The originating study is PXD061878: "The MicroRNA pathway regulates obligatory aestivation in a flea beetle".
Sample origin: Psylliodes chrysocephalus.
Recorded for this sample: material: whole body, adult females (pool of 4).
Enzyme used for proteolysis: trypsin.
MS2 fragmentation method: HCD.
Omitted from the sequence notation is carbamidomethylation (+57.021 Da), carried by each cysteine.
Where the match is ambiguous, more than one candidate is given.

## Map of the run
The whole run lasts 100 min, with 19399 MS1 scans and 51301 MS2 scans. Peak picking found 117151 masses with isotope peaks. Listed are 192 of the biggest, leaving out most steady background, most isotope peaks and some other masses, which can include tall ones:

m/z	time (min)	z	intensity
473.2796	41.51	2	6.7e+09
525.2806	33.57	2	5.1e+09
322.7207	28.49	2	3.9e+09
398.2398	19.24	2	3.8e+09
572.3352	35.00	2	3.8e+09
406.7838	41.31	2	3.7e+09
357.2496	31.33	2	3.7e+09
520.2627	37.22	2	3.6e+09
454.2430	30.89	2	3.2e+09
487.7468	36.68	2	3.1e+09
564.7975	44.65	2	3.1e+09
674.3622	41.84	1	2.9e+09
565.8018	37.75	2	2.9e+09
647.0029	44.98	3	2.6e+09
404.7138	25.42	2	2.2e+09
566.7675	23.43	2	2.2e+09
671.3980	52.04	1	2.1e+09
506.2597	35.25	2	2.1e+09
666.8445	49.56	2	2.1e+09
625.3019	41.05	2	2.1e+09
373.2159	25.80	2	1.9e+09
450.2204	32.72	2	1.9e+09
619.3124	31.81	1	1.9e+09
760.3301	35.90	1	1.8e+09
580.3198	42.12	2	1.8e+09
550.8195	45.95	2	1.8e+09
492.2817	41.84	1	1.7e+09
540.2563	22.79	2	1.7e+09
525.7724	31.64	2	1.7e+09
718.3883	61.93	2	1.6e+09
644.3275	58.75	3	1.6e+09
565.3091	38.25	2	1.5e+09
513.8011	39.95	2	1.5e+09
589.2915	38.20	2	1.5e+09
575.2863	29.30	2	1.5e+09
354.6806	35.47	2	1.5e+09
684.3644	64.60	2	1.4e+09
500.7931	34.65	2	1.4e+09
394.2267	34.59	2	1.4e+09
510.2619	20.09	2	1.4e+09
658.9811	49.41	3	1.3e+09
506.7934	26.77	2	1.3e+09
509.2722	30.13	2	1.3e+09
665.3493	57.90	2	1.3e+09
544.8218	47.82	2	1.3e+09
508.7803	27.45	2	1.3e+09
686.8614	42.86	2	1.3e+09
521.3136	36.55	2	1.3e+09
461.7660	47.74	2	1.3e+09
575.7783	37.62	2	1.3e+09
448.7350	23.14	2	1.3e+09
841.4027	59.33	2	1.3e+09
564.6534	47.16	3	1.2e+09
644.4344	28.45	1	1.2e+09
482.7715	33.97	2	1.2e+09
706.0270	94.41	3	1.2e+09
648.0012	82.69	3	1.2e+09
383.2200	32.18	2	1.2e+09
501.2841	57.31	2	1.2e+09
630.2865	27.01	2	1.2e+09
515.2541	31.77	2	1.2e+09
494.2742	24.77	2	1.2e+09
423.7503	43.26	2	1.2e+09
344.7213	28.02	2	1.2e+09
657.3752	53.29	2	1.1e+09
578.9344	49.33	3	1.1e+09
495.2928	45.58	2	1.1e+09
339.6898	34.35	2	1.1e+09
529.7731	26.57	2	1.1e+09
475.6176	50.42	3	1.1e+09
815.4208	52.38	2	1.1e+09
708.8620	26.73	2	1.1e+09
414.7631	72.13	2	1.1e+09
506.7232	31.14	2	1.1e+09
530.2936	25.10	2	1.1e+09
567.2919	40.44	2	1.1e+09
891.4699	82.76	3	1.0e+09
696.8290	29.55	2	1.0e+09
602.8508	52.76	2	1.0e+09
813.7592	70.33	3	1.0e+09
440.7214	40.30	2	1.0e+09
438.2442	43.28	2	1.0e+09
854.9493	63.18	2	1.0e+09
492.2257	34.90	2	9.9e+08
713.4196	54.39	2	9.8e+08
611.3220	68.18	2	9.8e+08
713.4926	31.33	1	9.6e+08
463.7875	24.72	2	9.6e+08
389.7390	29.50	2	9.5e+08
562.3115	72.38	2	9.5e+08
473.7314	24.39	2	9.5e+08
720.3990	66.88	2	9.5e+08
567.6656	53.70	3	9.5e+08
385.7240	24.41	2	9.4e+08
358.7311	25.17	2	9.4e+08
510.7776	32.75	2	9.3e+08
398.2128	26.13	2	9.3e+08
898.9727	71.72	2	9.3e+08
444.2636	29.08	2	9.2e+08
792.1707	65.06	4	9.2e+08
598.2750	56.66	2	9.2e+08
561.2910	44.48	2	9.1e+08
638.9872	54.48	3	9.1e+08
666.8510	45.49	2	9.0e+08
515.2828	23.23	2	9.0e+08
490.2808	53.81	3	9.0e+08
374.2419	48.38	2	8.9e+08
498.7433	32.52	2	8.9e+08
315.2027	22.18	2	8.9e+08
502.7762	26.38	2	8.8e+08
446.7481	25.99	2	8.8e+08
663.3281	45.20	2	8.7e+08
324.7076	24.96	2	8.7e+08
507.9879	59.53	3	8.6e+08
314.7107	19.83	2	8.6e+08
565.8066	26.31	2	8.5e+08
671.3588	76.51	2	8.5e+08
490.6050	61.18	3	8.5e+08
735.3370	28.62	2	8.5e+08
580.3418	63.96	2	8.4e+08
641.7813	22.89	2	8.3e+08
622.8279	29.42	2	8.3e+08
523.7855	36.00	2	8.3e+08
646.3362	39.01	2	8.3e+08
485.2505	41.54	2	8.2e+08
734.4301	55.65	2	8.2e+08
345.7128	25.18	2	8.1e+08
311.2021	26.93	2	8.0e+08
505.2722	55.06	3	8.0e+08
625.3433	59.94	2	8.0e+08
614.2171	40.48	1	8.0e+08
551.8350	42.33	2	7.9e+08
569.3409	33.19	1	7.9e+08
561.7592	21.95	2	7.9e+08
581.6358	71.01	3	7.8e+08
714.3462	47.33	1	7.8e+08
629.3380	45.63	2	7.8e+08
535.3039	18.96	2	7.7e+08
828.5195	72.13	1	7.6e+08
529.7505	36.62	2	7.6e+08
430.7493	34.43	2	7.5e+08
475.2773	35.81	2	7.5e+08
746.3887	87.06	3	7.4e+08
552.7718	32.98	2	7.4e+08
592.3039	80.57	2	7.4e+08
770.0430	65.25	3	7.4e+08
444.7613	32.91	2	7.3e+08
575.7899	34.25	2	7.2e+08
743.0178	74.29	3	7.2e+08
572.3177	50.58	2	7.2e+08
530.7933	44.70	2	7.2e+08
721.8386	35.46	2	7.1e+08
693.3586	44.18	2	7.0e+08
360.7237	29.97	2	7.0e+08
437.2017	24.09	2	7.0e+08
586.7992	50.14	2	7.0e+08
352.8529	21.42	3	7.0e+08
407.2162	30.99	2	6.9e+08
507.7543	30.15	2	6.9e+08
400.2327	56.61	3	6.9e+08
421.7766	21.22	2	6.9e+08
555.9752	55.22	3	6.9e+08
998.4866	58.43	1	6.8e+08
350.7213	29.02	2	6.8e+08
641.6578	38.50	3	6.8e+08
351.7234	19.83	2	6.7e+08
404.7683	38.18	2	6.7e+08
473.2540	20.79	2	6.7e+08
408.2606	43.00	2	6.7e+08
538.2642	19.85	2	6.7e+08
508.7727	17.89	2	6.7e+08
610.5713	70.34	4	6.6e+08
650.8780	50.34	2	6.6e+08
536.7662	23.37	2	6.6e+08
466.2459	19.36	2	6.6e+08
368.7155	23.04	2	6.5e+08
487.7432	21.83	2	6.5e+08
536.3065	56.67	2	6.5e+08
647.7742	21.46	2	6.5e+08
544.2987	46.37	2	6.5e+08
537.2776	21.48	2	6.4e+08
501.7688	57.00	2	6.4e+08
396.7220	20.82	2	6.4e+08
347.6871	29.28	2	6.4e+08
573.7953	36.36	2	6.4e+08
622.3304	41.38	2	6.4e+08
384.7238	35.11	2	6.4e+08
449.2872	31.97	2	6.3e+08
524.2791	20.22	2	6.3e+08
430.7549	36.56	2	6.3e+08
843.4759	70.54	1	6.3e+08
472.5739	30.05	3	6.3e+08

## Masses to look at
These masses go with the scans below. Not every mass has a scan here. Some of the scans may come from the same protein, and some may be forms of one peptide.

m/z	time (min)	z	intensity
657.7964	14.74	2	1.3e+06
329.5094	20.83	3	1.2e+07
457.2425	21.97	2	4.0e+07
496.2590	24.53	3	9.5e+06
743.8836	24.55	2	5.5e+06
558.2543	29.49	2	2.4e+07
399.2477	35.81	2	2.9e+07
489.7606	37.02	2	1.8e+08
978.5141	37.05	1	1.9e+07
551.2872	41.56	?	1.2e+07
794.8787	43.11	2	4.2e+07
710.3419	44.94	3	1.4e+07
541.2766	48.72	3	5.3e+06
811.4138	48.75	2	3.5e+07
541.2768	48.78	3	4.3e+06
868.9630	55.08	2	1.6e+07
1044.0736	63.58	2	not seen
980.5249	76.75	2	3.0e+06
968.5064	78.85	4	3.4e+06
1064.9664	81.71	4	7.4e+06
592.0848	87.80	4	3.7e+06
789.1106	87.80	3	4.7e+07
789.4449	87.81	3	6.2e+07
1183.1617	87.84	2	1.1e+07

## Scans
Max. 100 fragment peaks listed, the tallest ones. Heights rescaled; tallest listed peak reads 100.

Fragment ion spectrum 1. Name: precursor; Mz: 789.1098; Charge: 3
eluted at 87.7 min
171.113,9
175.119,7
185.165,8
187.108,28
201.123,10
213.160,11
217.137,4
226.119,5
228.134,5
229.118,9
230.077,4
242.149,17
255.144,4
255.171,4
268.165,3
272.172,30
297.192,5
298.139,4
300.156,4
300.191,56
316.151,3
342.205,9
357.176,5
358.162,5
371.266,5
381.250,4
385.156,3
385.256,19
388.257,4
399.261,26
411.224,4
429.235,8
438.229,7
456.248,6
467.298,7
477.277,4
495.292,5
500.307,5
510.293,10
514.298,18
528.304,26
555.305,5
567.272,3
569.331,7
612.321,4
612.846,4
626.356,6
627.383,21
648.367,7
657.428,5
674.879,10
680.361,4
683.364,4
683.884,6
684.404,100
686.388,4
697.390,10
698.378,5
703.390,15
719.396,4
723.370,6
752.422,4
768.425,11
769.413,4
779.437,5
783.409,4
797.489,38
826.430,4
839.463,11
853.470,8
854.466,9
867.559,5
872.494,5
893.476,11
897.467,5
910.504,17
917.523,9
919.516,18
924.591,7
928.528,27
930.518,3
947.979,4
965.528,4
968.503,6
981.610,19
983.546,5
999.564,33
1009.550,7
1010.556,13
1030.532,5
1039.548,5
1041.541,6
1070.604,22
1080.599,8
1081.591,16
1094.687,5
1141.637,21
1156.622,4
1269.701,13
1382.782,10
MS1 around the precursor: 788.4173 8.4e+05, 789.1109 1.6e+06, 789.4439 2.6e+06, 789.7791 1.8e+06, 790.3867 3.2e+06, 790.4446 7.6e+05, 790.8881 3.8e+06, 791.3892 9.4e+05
Peptide call: SVLVEPGTTVLQAAAMIGIEIPR
Conf.: firm, 99%
Ion assignments: int(IG) 171.11, y1 175.12, int(VL-CO) 185.17, b2 187.11, int(TV) 201.12, int(VL) 213.16, int(VE) 229.12, int(LQ) 242.15, y2-NH3 255.14, y2 272.17, int(GIE) 300.16, b3 300.19, int(LVE) 342.21, int(PGTT) 357.18, a4 371.27, b4-H2O 381.25, y3 385.26, b4 399.26, int(PGTTV) 456.25, a5 500.31, b5-H2O 510.29, y4 514.30, b5 528.30, int(PGTTVL) 569.33, y5 627.38, y6 684.40, y7 797.49, y18^2+ 919.52, y8 928.53, b10-H2O 965.53, b10 983.55, y9 999.56, y10 1070.60, y21-NH3^2+ 1081.59, y11 1141.64, y12 1269.70, y13 1382.78

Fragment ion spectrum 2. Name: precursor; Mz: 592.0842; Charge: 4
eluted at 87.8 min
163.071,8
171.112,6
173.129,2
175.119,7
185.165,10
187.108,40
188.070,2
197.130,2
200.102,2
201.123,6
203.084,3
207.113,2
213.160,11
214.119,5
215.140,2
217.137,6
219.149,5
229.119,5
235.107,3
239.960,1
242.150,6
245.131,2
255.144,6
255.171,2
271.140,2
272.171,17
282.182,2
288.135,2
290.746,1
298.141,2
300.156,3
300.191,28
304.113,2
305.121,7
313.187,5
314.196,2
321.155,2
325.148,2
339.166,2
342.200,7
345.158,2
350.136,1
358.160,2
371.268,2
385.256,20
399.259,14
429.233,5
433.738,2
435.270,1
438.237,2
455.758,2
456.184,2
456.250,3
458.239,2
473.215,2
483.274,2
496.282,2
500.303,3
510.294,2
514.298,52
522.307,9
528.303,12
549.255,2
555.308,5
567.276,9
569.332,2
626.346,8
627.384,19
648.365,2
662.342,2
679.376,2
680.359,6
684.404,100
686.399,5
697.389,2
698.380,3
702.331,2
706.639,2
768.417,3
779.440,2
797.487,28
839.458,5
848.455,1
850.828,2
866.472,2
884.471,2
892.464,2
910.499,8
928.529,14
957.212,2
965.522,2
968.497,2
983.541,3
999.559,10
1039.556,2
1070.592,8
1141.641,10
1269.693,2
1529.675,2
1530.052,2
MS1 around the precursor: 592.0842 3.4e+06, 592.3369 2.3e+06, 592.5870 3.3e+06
The same neutral mass as scan 1, at another charge and at about the same time. Recurring here: scan 1's y4, y5, y6, y7, y8, y9, y11 and y12.
Peptide call: SVLVEPGTTVLQAAAMIGIEIPR
Conf.: firm, 99%
Ion assignments: int(IG) 171.11, int(TV-CO) 173.13, y1 175.12, int(VL-CO) 185.17, b2 187.11, int(QA) 200.10, int(TV) 201.12, int(AM) 203.08, int(VL) 213.16, int(AAA) 214.12, int(MI-CO) 217.14, int(VE) 229.12, int(LQ) 242.15, int(MI) 245.13, y2-NH3 255.14, int(QAA) 271.14, y2 272.17, b3-H2O 282.18, int(GIE) 300.16, b3 300.19, int(LQA) 313.19, y5^2+ 314.20, int(LVE) 342.20, int(AAAM) 345.16, a4 371.27, y3 385.26, b4 399.26, y8-H2O^2+ 455.76, y8-NH3^2+ 456.25, y4-H2O 496.28, b5-H2O 510.29, y4 514.30, b5 528.30, int(PGTTVL) 569.33, y12-H2O^2+ 626.35, y5 627.38, y6 684.40, y7 797.49, b9 884.47, y8 928.53, b10-H2O 965.52, b10 983.54, y9 999.56, y11 1141.64, y12 1269.69

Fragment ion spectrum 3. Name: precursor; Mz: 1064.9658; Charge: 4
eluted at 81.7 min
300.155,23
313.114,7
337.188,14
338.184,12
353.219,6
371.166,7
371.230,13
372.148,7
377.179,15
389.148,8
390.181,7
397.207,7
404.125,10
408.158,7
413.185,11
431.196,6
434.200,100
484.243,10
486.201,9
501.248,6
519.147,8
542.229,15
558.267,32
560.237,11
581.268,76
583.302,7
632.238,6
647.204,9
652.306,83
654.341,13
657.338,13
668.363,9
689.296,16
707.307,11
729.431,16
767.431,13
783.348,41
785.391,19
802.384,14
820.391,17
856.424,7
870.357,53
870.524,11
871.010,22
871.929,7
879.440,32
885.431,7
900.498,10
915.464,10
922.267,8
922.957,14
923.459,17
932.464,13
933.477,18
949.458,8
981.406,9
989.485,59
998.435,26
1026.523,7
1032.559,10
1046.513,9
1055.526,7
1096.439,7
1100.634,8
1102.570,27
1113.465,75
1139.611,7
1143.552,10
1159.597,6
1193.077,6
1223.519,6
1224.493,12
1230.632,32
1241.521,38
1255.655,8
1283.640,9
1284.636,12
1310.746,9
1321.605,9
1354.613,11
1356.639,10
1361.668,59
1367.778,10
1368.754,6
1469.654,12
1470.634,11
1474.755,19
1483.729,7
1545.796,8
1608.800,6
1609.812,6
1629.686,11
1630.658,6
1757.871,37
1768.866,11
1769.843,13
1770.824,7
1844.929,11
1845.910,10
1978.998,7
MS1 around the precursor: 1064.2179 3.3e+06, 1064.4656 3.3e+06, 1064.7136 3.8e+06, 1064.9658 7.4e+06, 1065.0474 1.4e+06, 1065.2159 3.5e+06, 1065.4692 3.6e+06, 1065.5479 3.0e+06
Peptide call: EGIMEFLLVNHPLDCPICDQGGECDLQDQSMAFGSDR as its M+3 isotope
Conf.: fair, 75%
Lower-ranked matches: EGIMEFLLVN[+0.9840]HPLDCPICDQGGECDLQDQSMAFGSDR as its M+2 isotope (speculative, 20%)
Ion assignments (first sequence): b3 300.16, y3 377.18, int(LDC) 389.15, int(CDQ) 404.13, int(MEF) 408.16, b4-H2O 413.19, b4 431.20, y4 434.20, int(PLDC) 486.20, b5-H2O 542.23, b5 560.24, y5 581.27, y6 652.31, b6-H2O 689.30, b6 707.31, y7 783.35, b7-H2O 802.38, b7 820.39, b8-H2O 915.46, b8 933.48, y9-NH3 981.41, y9 998.44, y10-NH3 1096.44, y10 1113.47, y11-H2O 1223.52, y11-NH3 1224.49, y11 1241.52, a11 1255.66, b11 1283.64, b11 isotope 1284.64, y12 1354.61, b14 1608.80, b14 isotope 1609.81, b17 1979.00

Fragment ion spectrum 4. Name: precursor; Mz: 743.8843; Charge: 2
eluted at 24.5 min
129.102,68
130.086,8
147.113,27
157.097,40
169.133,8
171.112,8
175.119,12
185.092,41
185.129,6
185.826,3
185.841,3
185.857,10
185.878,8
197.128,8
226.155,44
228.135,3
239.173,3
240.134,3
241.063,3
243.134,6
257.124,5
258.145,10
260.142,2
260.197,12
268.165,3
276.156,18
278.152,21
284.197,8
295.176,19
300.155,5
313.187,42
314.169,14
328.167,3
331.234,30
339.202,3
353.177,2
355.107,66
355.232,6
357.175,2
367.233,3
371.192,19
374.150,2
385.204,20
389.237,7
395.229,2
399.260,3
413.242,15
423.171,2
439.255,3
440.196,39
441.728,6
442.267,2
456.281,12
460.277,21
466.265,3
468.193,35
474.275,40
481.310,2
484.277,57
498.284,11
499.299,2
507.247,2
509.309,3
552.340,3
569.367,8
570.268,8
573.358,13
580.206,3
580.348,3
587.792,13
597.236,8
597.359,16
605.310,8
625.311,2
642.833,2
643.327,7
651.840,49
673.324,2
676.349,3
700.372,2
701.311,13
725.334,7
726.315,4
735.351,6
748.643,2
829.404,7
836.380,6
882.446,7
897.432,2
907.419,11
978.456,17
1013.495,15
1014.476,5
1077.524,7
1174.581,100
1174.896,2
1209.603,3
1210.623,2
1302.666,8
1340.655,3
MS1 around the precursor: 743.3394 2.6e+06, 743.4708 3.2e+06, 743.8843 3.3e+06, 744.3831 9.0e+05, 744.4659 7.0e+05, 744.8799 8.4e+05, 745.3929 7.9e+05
Peptide call: SPKPVAACAMPVMK
Conf.: firm, 99%
Ion assignments: y1-H2O 129.10, y1-NH3 130.09, y1 147.11, a2 157.10, int(PV-CO) 169.13, int(VA) 171.11, b2 185.09, int(PV) 197.13, int(PK) 226.16, y2-H2O 260.14, int(PVA) 268.17, y2 278.15, b3-H2O 295.18, b3 313.19, int(MPV) 328.17, int(PVAA) 339.20, int(AACA) 374.15, b9^2+ 441.73, y4 474.28, a5 481.31, b10^2+ 507.25, b5 509.31, int(PVAACA) 570.27, b6 580.35, y11^2+ 587.79, y5 605.31, y12-NH3^2+ 643.33, y12^2+ 651.84, y6 676.35, y13^2+ 700.37, y7 836.38, b9 882.45, y8 907.42, y9 978.46, b10 1013.50, y10 1077.52, y11 1174.58, b12 1209.60, y12 1302.67, b13 1340.66

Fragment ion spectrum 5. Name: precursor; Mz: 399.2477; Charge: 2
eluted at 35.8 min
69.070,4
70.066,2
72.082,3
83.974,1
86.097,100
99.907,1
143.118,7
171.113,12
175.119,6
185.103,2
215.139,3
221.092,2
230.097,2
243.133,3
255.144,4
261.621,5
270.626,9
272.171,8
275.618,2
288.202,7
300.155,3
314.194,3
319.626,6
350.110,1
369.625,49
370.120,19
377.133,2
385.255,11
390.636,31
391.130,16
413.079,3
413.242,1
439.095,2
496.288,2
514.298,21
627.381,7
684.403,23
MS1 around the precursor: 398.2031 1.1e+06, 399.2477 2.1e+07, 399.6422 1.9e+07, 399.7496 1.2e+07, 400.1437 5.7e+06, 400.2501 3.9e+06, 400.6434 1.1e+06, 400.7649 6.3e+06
Against scan 1, this peptide measures about 1567.83 Da lighter. Shared peaks include scan 1's y1, y2, y3, y4, y5 and y6.
Peptide call: IGIEIPR
Conf.: firm, 99%
Ion assignments: imm P 70.07, imm L/I 86.10, a2 143.12, b2 171.11, y1 175.12, int(IE-CO) 215.14, int(IE) 243.13, y2-NH3 255.14, y2 272.17, int(GIE) 300.16, y5^2+ 314.19, y3 385.26, b4 413.24, y4-H2O 496.29, y4 514.30, y5 627.38, y6 684.40

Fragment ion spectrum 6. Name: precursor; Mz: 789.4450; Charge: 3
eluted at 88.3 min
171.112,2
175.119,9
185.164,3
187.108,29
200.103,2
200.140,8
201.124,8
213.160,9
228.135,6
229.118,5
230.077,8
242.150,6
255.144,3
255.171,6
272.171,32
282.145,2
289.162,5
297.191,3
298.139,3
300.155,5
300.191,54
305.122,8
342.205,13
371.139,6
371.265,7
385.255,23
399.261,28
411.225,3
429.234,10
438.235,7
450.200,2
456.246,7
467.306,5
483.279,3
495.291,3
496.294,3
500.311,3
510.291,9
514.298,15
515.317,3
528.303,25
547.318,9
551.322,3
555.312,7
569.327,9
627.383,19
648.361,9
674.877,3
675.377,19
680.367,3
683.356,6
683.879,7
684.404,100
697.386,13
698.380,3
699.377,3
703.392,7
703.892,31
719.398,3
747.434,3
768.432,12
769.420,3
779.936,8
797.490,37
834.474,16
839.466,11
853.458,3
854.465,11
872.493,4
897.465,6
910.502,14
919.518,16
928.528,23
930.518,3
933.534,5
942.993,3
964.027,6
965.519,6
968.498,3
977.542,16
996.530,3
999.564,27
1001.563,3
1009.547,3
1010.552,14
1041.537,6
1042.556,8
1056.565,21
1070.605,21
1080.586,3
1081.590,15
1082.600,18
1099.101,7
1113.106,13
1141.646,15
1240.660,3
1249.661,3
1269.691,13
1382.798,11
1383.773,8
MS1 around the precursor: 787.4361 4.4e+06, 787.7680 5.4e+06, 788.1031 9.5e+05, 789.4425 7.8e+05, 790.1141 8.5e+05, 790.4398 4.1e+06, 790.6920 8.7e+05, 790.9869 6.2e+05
Peptide call: SVLVEPGTTVLQAAAMIGIEIPR as its M+1 isotope
Conf.: firm, 99%
Ion assignments: int(IG) 171.11, y1 175.12, int(VL-CO) 185.16, b2 187.11, int(QA) 200.10, int(TV) 201.12, int(VL) 213.16, int(VE) 229.12, int(LQ) 242.15, y2-NH3 255.14, y2 272.17, int(GIE-H2O) 282.15, int(GIE) 300.16, b3 300.19, int(LVE) 342.21, a4 371.27, y3 385.26, b4 399.26, int(PGTTV) 456.25, y4-H2O 496.29, a5 500.31, b5-H2O 510.29, y4 514.30, b5 528.30, int(PGTTVL) 569.33, y5 627.38, y6 684.40, y7 797.49, y18^2+ 919.52, y8 928.53, y9 999.56, y10 1070.61, y21-NH3^2+ 1081.59, y11 1141.65, y12 1269.69, y13 1382.80

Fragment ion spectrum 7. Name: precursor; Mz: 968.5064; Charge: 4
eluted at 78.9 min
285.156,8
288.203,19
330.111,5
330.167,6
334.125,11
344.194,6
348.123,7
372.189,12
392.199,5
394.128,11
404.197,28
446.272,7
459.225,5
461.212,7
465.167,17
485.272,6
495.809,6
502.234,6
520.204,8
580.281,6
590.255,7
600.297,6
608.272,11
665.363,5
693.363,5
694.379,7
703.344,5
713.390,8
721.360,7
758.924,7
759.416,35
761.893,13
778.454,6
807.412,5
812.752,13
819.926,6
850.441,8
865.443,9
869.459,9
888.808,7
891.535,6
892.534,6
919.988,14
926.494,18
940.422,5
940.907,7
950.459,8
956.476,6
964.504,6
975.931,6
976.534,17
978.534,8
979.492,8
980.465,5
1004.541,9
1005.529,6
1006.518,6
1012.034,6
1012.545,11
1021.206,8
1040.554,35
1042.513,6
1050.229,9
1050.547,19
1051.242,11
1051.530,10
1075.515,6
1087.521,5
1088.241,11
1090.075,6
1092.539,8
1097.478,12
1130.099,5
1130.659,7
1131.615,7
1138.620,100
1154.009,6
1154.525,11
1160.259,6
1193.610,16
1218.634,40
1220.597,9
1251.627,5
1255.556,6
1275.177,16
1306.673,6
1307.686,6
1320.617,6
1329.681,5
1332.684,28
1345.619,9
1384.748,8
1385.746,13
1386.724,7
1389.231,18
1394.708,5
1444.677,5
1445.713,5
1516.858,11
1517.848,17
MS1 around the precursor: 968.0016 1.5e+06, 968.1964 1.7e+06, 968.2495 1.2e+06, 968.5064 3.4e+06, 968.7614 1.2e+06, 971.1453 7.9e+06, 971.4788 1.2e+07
Peptide call: LFMSELSGNIIDLCPVGALTSKPYSFTARPWEIR as its M+2 isotope
Conf.: firm, 98%
Ion assignments: int(GNI) 285.16, y2 288.20, int(MSE-H2O) 330.11, int(SEL) 330.17, int(MSE) 348.12, int(LSGN) 372.19, b3 392.20, int(IDLC) 502.23, a5 580.28, b5-H2O 590.26, b5 608.27, a6 693.36, b6-H2O 703.34, b6 721.36, y20^3+ 759.42, y12^2+ 761.89, y21^3+ 812.75, y22^3+ 850.44, y14^2+ 869.46, y23^3+ 888.81, y15^2+ 919.99, y24^3+ 926.49, y16^2+ 976.53, y17^2+ 1012.03, y27^3+ 1021.21, y18^2+ 1040.55, y28^3+ 1050.23, b10-NH3 1075.52, y19^2+ 1090.08, b10 1092.54, y20-NH3^2+ 1130.10, y20^2+ 1138.62, y21^2+ 1218.63, y22^2+ 1275.18, y23^2+ 1332.68, y24^2+ 1389.23

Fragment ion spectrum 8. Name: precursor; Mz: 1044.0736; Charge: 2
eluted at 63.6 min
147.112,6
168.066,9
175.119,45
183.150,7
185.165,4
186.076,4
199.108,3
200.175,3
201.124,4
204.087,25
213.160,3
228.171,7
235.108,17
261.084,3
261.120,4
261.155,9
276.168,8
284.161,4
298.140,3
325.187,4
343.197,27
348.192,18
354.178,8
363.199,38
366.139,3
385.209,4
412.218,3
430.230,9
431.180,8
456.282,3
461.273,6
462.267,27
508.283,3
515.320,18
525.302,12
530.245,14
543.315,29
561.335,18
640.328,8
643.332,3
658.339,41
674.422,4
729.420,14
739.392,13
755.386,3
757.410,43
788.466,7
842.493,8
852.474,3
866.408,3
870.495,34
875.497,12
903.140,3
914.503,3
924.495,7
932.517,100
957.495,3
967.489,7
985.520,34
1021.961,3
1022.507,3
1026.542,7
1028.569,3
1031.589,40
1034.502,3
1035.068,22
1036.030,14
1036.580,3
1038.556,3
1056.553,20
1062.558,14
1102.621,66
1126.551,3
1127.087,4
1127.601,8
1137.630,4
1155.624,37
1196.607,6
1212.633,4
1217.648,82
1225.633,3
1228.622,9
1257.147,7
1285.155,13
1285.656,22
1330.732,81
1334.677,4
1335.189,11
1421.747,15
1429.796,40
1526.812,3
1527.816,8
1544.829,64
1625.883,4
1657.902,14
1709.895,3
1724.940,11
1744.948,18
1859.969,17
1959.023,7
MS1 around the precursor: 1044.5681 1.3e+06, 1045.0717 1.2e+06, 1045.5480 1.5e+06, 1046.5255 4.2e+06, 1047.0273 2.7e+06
Peptide call: KVDSIDVLDAVGSNIVVSTR
Conf.: firm, 99%
Ion assignments: y1 175.12, int(VL-CO) 185.17, a2 200.18, int(SI) 201.12, int(VL) 213.16, b2 228.17, y2 276.17, b3-H2O 325.19, b3 343.20, y3 363.20, b4-H2O 412.22, b4 430.23, int(DSID) 431.18, y4 462.27, a5 515.32, b5-H2O 525.30, b5 543.32, y5 561.34, b6-H2O 640.33, b6 658.34, y6 674.42, b7-H2O 739.39, b15-NH3^2+ 755.39, b7 757.41, y7 788.47, a8 842.49, b8-H2O 852.47, b8 870.50, y8 875.50, y9-H2O 914.50, y9 932.52, b9 985.52, a10 1028.57, y10 1031.59, p-H2O^2+ 1035.07, b10-H2O 1038.56, b10 1056.55, y11 1102.62, b11 1155.62, y12 1217.65, y13 1330.73, y14 1429.80, b15 1526.81, y15-NH3 1527.82, y15 1544.83, b16 1625.88, y16 1657.90, b17 1724.94, y17 1744.95, y18 1859.97, y19 1959.02

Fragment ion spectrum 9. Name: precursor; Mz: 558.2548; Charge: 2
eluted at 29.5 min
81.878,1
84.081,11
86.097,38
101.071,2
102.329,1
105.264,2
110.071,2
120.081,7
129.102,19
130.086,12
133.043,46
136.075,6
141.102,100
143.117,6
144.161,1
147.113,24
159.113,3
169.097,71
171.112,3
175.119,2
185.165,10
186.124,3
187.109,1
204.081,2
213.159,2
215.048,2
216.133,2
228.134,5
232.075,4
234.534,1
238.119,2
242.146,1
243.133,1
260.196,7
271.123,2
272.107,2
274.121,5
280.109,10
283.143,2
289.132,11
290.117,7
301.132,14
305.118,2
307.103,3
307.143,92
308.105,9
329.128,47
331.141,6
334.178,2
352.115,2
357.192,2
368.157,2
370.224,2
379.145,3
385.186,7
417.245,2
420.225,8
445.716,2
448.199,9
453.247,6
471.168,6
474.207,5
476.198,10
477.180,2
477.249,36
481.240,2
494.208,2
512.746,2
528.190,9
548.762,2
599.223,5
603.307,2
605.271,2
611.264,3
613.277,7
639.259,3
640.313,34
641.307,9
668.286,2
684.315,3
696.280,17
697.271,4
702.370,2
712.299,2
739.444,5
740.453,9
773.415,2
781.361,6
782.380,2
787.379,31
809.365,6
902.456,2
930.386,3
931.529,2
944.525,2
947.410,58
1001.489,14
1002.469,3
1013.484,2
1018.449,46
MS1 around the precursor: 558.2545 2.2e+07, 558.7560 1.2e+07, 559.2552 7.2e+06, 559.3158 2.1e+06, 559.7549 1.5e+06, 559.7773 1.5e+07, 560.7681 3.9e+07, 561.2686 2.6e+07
Peptide call: PACFYGICK
Conf.: firm, 99%
Ion assignments: imm K-NH3 84.08, imm L/I 86.10, imm F 120.08, y1-H2O 129.10, y1-NH3 130.09, imm C(cam) 133.04, imm Y 136.08, a2 141.10, int(GI-CO) 143.12, y1 147.11, b2 169.10, int(GI) 171.11, int(AC-CO) 204.08, int(AC) 232.08, int(IC) 274.12, int(CF-CO) 280.11, y2-H2O 289.13, y2-NH3 290.12, a3 301.13, y2 307.14, int(CF) 308.11, b3 329.13, int(GIC) 331.14, int(YGI) 334.18, int(ACF) 379.15, y3 420.23, a4 448.20, int(CFY) 471.17, y7^2+ 474.21, b4 476.20, y4 477.25, int(YGIC) 494.21, int(CFYG) 528.19, a5 611.26, b5 639.26, y5 640.31, a6 668.29, b6 696.28, y6 787.38, b7 809.37, y7-NH3 930.39, y7 947.41, y8 1018.45

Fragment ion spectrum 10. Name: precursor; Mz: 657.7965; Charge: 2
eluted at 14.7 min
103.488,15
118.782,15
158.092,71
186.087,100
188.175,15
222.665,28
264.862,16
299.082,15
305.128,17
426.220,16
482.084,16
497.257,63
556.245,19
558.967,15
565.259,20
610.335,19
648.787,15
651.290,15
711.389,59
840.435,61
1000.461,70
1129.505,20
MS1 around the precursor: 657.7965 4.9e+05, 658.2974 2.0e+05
Peptide call: NAECETIANHR
Conf.: firm, 99%
Ion assignments: a2 158.09, b2 186.09, y3 426.22, y4 497.26, y9-H2O^2+ 556.25, y9^2+ 565.26, y5 610.34, p-H2O^2+ 648.79, y6 711.39, y7 840.44, y8 1000.46, y9 1129.51

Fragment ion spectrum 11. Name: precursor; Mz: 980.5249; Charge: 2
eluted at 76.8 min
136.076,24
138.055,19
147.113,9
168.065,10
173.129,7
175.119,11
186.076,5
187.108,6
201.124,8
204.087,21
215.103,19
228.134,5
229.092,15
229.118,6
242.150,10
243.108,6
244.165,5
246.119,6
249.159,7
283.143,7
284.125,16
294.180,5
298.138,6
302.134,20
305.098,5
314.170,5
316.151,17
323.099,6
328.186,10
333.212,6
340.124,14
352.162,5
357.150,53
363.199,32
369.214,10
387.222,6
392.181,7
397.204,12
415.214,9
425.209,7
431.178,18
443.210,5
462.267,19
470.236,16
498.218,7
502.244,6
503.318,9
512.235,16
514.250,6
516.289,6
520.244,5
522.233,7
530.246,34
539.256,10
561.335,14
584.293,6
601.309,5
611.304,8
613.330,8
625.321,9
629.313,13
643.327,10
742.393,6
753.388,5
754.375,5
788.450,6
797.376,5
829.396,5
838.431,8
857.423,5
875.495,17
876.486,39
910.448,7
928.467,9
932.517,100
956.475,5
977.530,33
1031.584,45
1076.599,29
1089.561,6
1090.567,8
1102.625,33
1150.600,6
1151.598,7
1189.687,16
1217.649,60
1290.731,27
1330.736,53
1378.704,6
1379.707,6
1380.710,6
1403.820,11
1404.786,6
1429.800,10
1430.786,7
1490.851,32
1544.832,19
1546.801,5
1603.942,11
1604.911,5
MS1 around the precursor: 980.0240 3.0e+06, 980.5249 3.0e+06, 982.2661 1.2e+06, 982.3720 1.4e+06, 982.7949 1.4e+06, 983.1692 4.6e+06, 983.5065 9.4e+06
Peptide call: VDSIDVLDAVGSNIVVSTR as its M+1 isotope
Conf.: firm, 99%
Ion assignments: int(SI-CO) 173.13, y1 175.12, a2 187.11, int(SI) 201.12, b2 215.10, int(NI) 228.13, int(ID) 229.12, b3-H2O 284.13, int(DSI-H2O) 298.14, b3 302.13, int(DSI) 316.15, int(IDV) 328.19, y3 363.20, a4 387.22, b4-H2O 397.20, b4 415.21, int(DSID) 431.18, int(DVLD) 443.21, y4 462.27, b5-H2O 512.24, y10^2+ 516.29, b5 530.25, y5 561.34, b6-H2O 611.30, b6 629.31, b7 742.39, b8 857.42, y8 875.50, b9-H2O 910.45, b9 928.47, y9 932.52, y10 1031.58, y11 1102.63, y12 1217.65, y13 1330.74, b14-H2O 1380.71, y14 1429.80, y15 1544.83

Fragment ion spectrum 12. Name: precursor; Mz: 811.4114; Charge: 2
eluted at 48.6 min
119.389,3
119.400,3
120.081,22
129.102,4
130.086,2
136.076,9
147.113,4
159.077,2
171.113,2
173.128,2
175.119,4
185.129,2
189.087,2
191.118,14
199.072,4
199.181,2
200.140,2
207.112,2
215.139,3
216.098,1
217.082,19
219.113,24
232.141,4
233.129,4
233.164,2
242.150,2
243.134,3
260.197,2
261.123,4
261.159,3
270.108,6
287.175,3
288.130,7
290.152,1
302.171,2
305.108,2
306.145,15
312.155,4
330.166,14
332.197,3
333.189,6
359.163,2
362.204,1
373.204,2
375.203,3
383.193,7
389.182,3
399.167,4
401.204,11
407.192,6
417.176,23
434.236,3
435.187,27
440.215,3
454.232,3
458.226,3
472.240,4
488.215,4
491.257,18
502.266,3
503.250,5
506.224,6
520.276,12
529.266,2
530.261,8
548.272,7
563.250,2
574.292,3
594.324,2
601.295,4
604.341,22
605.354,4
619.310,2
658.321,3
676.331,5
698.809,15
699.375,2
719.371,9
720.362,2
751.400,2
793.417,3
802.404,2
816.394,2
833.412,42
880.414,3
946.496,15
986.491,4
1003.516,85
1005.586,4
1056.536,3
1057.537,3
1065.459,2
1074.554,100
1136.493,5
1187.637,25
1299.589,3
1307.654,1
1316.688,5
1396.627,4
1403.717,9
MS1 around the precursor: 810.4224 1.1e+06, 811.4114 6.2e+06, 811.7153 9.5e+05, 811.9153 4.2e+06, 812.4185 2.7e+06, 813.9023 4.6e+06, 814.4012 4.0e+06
Peptide call: FASEIAGINDLGTTGR
Conf.: firm, 99%
Ion assignments: imm F 120.08, int(AS) 159.08, int(GI) 171.11, y1 175.12, int(IA) 185.13, int(SE-CO) 189.09, a2 191.12, int(SE-H2O) 199.07, int(EI-CO) 215.14, int(SE) 217.08, b2 219.11, y2 232.14, int(IAG) 242.15, int(EI) 243.13, b3 306.15, int(SEI-H2O) 312.16, int(SEI) 330.17, y3 333.19, int(ASEI) 401.20, a4 407.19, b4-H2O 417.18, y4 434.24, b4 435.19, y5 491.26, y10^2+ 502.27, a5 520.28, y11-NH3^2+ 529.27, b5-H2O 530.26, b5 548.27, y12^2+ 594.32, b6-H2O 601.30, y6 604.34, b6 619.31, b7-H2O 658.32, b7 676.33, y7 719.37, p-H2O^2+ 802.40, y8-NH3 816.39, y8 833.41, y9 946.50, y10-NH3 986.49, y10 1003.52, y11-H2O 1056.54, y11-NH3 1057.54, y11 1074.55, y12 1187.64, y13 1316.69, y14 1403.72

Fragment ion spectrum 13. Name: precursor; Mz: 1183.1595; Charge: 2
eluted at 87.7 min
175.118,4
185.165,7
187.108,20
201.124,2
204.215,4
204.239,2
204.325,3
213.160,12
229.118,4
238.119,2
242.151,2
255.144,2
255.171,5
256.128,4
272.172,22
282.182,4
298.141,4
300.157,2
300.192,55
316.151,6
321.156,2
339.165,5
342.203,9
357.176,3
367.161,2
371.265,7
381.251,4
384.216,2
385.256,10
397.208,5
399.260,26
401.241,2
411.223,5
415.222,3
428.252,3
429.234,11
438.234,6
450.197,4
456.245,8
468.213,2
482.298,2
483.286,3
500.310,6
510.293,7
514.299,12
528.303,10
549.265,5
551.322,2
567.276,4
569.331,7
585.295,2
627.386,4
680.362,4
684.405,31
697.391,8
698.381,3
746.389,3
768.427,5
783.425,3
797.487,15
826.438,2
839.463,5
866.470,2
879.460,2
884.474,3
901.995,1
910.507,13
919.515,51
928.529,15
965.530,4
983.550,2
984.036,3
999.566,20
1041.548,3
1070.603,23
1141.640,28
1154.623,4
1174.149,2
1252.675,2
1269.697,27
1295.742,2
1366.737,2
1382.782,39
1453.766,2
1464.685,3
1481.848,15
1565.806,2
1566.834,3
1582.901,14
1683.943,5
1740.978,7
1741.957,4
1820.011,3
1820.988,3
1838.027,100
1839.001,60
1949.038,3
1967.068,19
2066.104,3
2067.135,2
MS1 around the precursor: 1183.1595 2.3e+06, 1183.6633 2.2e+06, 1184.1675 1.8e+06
The same neutral mass as scan 1, at another charge and at about the same time. Shared peaks include scan 1's y7, y8, y9, y10, y11, y12, y13 and y18^2+.
Peptide call: SVLVEPGTTVLQAAAMIGIEIPR
Conf.: firm, 99%
Ion assignments: y1 175.12, int(VL-CO) 185.17, b2 187.11, int(TV) 201.12, int(VL) 213.16, int(VE) 229.12, int(PGT-H2O) 238.12, int(LQ) 242.15, y2-NH3 255.14, int(PGT) 256.13, y2 272.17, b3-H2O 282.18, int(GIE) 300.16, b3 300.19, int(LVE) 342.20, int(PGTT) 357.18, a4 371.27, b4-H2O 381.25, y3 385.26, b4 399.26, int(PGTTV) 456.25, a5 500.31, b5-H2O 510.29, y4 514.30, b5 528.30, int(PGTTVL) 569.33, y5 627.39, y6 684.41, b8 783.43, y7 797.49, b9-H2O 866.47, b9 884.47, y18^2+ 919.52, y8 928.53, b10-H2O 965.53, b10 983.55, y19^2+ 984.04, y9 999.57, y10 1070.60, y11 1141.64, p-H2O^2+ 1174.15, y12-NH3 1252.68, y12 1269.70, y13 1382.78, y14 1481.85, y15 1582.90, y16 1683.94, y17 1740.98, y18-H2O 1820.01, y18-NH3 1820.99, y18 1838.03, y19-H2O 1949.04, y19 1967.07

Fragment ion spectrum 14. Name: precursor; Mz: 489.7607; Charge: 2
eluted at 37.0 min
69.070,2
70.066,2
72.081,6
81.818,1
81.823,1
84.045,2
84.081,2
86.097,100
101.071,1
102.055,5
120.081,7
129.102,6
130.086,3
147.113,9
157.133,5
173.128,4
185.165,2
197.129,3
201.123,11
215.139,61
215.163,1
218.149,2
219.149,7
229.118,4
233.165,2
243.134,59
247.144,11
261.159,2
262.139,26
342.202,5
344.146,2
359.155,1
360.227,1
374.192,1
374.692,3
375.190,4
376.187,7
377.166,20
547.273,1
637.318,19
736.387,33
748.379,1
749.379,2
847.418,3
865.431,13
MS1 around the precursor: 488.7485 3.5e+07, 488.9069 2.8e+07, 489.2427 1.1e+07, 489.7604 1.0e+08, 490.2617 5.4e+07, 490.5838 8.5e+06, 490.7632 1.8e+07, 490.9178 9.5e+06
Peptide call: IEVFIDDK
Conf.: firm, 99%
Ion assignments: imm V 72.08, imm E-H2O 84.05, imm K-NH3 84.08, imm L/I 86.10, imm E 102.06, imm F 120.08, y1-H2O 129.10, y1-NH3 130.09, y1 147.11, int(EV-CO) 201.12, a2 215.14, int(VF-CO) 219.15, int(EV) 229.12, int(FI-CO) 233.17, b2 243.13, int(VF) 247.14, int(FI) 261.16, y2 262.14, b3 342.20, int(IDD) 344.15, y3-H2O 359.16, int(VFI) 360.23, int(EVF) 376.19, y3 377.17, y5 637.32, y6 736.39, y7-H2O 847.42, y7 865.43

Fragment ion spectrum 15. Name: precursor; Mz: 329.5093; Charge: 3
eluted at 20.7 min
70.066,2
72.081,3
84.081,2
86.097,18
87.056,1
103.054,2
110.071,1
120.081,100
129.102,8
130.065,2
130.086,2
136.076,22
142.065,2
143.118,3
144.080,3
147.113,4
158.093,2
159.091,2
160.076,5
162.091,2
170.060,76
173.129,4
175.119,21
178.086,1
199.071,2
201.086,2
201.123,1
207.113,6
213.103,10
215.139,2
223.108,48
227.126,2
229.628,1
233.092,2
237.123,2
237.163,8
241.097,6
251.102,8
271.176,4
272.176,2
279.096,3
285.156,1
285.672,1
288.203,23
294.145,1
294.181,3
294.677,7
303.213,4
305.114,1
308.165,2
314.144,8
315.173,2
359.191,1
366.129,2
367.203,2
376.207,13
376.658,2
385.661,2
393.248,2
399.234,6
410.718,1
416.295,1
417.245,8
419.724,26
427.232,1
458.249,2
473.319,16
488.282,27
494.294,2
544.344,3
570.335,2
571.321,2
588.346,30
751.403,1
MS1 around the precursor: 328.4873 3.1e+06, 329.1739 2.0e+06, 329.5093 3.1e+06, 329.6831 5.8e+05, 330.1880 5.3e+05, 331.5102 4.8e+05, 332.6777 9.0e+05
Peptide call: FSYDGLKR as its M+1 isotope
Conf.: firm, 99%
Ion assignments: imm K-NH3 84.08, imm L/I 86.10, imm F 120.08, imm Y 136.08, y1-NH3 158.09, y1 175.12, a2 207.11, int(SY-CO) 223.11, int(SY-H2O) 233.09, y4^2+ 237.16, int(SY) 251.10, int(YD) 279.10, y5-H2O^2+ 285.67, y5^2+ 294.68, y2 303.21, int(SYD) 366.13, y6-H2O^2+ 367.20, y6^2+ 376.21, y7-H2O^2+ 410.72, y3 416.30, y7^2+ 419.72, y4 473.32, y5-H2O 570.34, y5-NH3 571.32, y5 588.35, y6 751.40

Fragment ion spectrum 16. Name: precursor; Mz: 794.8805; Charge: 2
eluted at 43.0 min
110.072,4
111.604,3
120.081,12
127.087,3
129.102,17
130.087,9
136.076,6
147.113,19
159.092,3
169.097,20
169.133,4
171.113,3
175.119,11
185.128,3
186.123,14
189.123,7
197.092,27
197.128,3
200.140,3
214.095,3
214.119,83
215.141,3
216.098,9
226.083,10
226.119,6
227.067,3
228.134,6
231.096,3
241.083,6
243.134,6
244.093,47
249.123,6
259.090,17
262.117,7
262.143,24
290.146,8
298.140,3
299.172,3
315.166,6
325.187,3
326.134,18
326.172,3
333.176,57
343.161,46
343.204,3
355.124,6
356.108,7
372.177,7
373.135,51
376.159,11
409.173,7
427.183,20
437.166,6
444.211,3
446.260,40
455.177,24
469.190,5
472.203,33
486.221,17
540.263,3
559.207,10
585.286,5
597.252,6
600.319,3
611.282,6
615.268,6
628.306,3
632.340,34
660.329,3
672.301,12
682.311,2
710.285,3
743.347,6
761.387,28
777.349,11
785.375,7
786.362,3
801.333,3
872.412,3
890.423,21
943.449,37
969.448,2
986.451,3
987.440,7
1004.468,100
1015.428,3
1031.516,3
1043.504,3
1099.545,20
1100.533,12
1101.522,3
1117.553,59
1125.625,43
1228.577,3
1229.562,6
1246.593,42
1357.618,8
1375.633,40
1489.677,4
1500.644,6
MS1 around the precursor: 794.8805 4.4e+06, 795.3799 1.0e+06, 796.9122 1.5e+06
Peptide call: VNEEINEEWLADK
Conf.: firm, 99%
Ion assignments: y1-H2O 129.10, y1-NH3 130.09, y1 147.11, imm W 159.09, int(LA) 185.13, a2 186.12, b2-NH3 197.09, int(IN-CO) 200.14, b2 214.12, int(EI-CO) 215.14, int(NE-CO) 216.10, int(NE-H2O) 226.08, int(IN) 228.13, int(EE-CO) 231.10, int(EE-H2O) 241.08, int(EI) 243.13, int(NE) 244.09, int(EE) 259.09, y2 262.14, a3 315.17, b3-NH3 326.13, y3 333.18, b3 343.16, int(NEE-H2O) 355.12, int(EEI) 372.18, int(NEE) 373.14, a4 444.21, y4 446.26, b4-NH3 455.18, b4 472.20, int(NEEI) 486.22, b5 585.29, y5 632.34, y6 761.39, p-NH3^2+ 786.36, y7-H2O 872.41, y7 890.42, y8-H2O 986.45, y8-NH3 987.44, y8 1004.47, y9-H2O 1099.55, y9-NH3 1100.53, y9 1117.55, y10-H2O 1228.58, y10-NH3 1229.56, y10 1246.59, y11-H2O 1357.62, y11 1375.63, y12 1489.68

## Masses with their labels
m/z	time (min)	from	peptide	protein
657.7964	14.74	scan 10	NAECETIANHR	EGF-like domain-containing protein (A0A9P0G6Z4)
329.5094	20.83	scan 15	FSYDGLKR as its M+1 isotope	NADH-ubiquinone oxidoreductase 75 kDa subunit, mitochondrial (A0A9P0D0V9)
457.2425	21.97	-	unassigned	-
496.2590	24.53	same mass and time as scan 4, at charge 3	SPKPVAACAMPVMK	NADH-ubiquinone oxidoreductase 75 kDa subunit, mitochondrial (A0A9P0D0V9)
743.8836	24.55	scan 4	SPKPVAACAMPVMK	NADH-ubiquinone oxidoreductase 75 kDa subunit, mitochondrial (A0A9P0D0V9)
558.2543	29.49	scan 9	PACFYGICK	EGF-like domain-containing protein (A0A9P0G6Z4)
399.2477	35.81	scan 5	IGIEIPR	NADH-ubiquinone oxidoreductase 75 kDa subunit, mitochondrial (A0A9P0D0V9)
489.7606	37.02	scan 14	IEVFIDDK	NADH-ubiquinone oxidoreductase 75 kDa subunit, mitochondrial (A0A9P0D0V9)
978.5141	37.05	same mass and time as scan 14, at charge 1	IEVFIDDK	NADH-ubiquinone oxidoreductase 75 kDa subunit, mitochondrial (A0A9P0D0V9)
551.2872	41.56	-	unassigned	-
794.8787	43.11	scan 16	VNEEINEEWLADK	NADH-ubiquinone oxidoreductase 75 kDa subunit, mitochondrial (A0A9P0D0V9)
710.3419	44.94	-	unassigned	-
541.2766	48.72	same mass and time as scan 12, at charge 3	FASEIAGINDLGTTGR	NADH-ubiquinone oxidoreductase 75 kDa subunit, mitochondrial (A0A9P0D0V9)
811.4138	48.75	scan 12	FASEIAGINDLGTTGR	NADH-ubiquinone oxidoreductase 75 kDa subunit, mitochondrial (A0A9P0D0V9)
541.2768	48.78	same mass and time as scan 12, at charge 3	FASEIAGINDLGTTGR	NADH-ubiquinone oxidoreductase 75 kDa subunit, mitochondrial (A0A9P0D0V9)
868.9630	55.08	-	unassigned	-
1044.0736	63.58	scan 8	KVDSIDVLDAVGSNIVVSTR	NADH-ubiquinone oxidoreductase 75 kDa subunit, mitochondrial (A0A9P0D0V9)
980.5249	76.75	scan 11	VDSIDVLDAVGSNIVVSTR as its M+1 isotope	NADH-ubiquinone oxidoreductase 75 kDa subunit, mitochondrial (A0A9P0D0V9)
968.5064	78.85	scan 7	LFMSELSGNIIDLCPVGALTSKPYSFTARPWEIR as its M+2 isotope	NADH-ubiquinone oxidoreductase 75 kDa subunit, mitochondrial (A0A9P0D0V9)
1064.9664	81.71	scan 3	EGIMEFLLVNHPLDCPICDQGGECDLQDQSMAFGSDR as its M+3 isotope (uncertain)	NADH-ubiquinone oxidoreductase 75 kDa subunit, mitochondrial (A0A9P0D0V9)
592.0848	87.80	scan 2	SVLVEPGTTVLQAAAMIGIEIPR	NADH-ubiquinone oxidoreductase 75 kDa subunit, mitochondrial (A0A9P0D0V9)
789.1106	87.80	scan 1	SVLVEPGTTVLQAAAMIGIEIPR	NADH-ubiquinone oxidoreductase 75 kDa subunit, mitochondrial (A0A9P0D0V9)
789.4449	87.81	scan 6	SVLVEPGTTVLQAAAMIGIEIPR as its M+1 isotope	NADH-ubiquinone oxidoreductase 75 kDa subunit, mitochondrial (A0A9P0D0V9)
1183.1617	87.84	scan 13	SVLVEPGTTVLQAAAMIGIEIPR	NADH-ubiquinone oxidoreductase 75 kDa subunit, mitochondrial (A0A9P0D0V9)

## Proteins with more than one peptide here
- Scans 1, 2, 3, 4, 5, 6, 7, 8, 11, 12, 13, 14, 15 and 16: 11 peptides of NADH-ubiquinone oxidoreductase 75 kDa subunit, mitochondrial (PSYICH_LOCUS8781, A0A9P0D0V9). These scans cover residues 37-67, 90-103, 119-155, 194-209, 222-275, 286-298 and 301-308 of its 729 residues.
- Scans 9 and 10: 2 peptides of EGF-like domain-containing protein (PSYICH_LOCUS3499, A0A9P0G6Z4). These scans cover residues 252-262 and 294-302 of its 461 residues.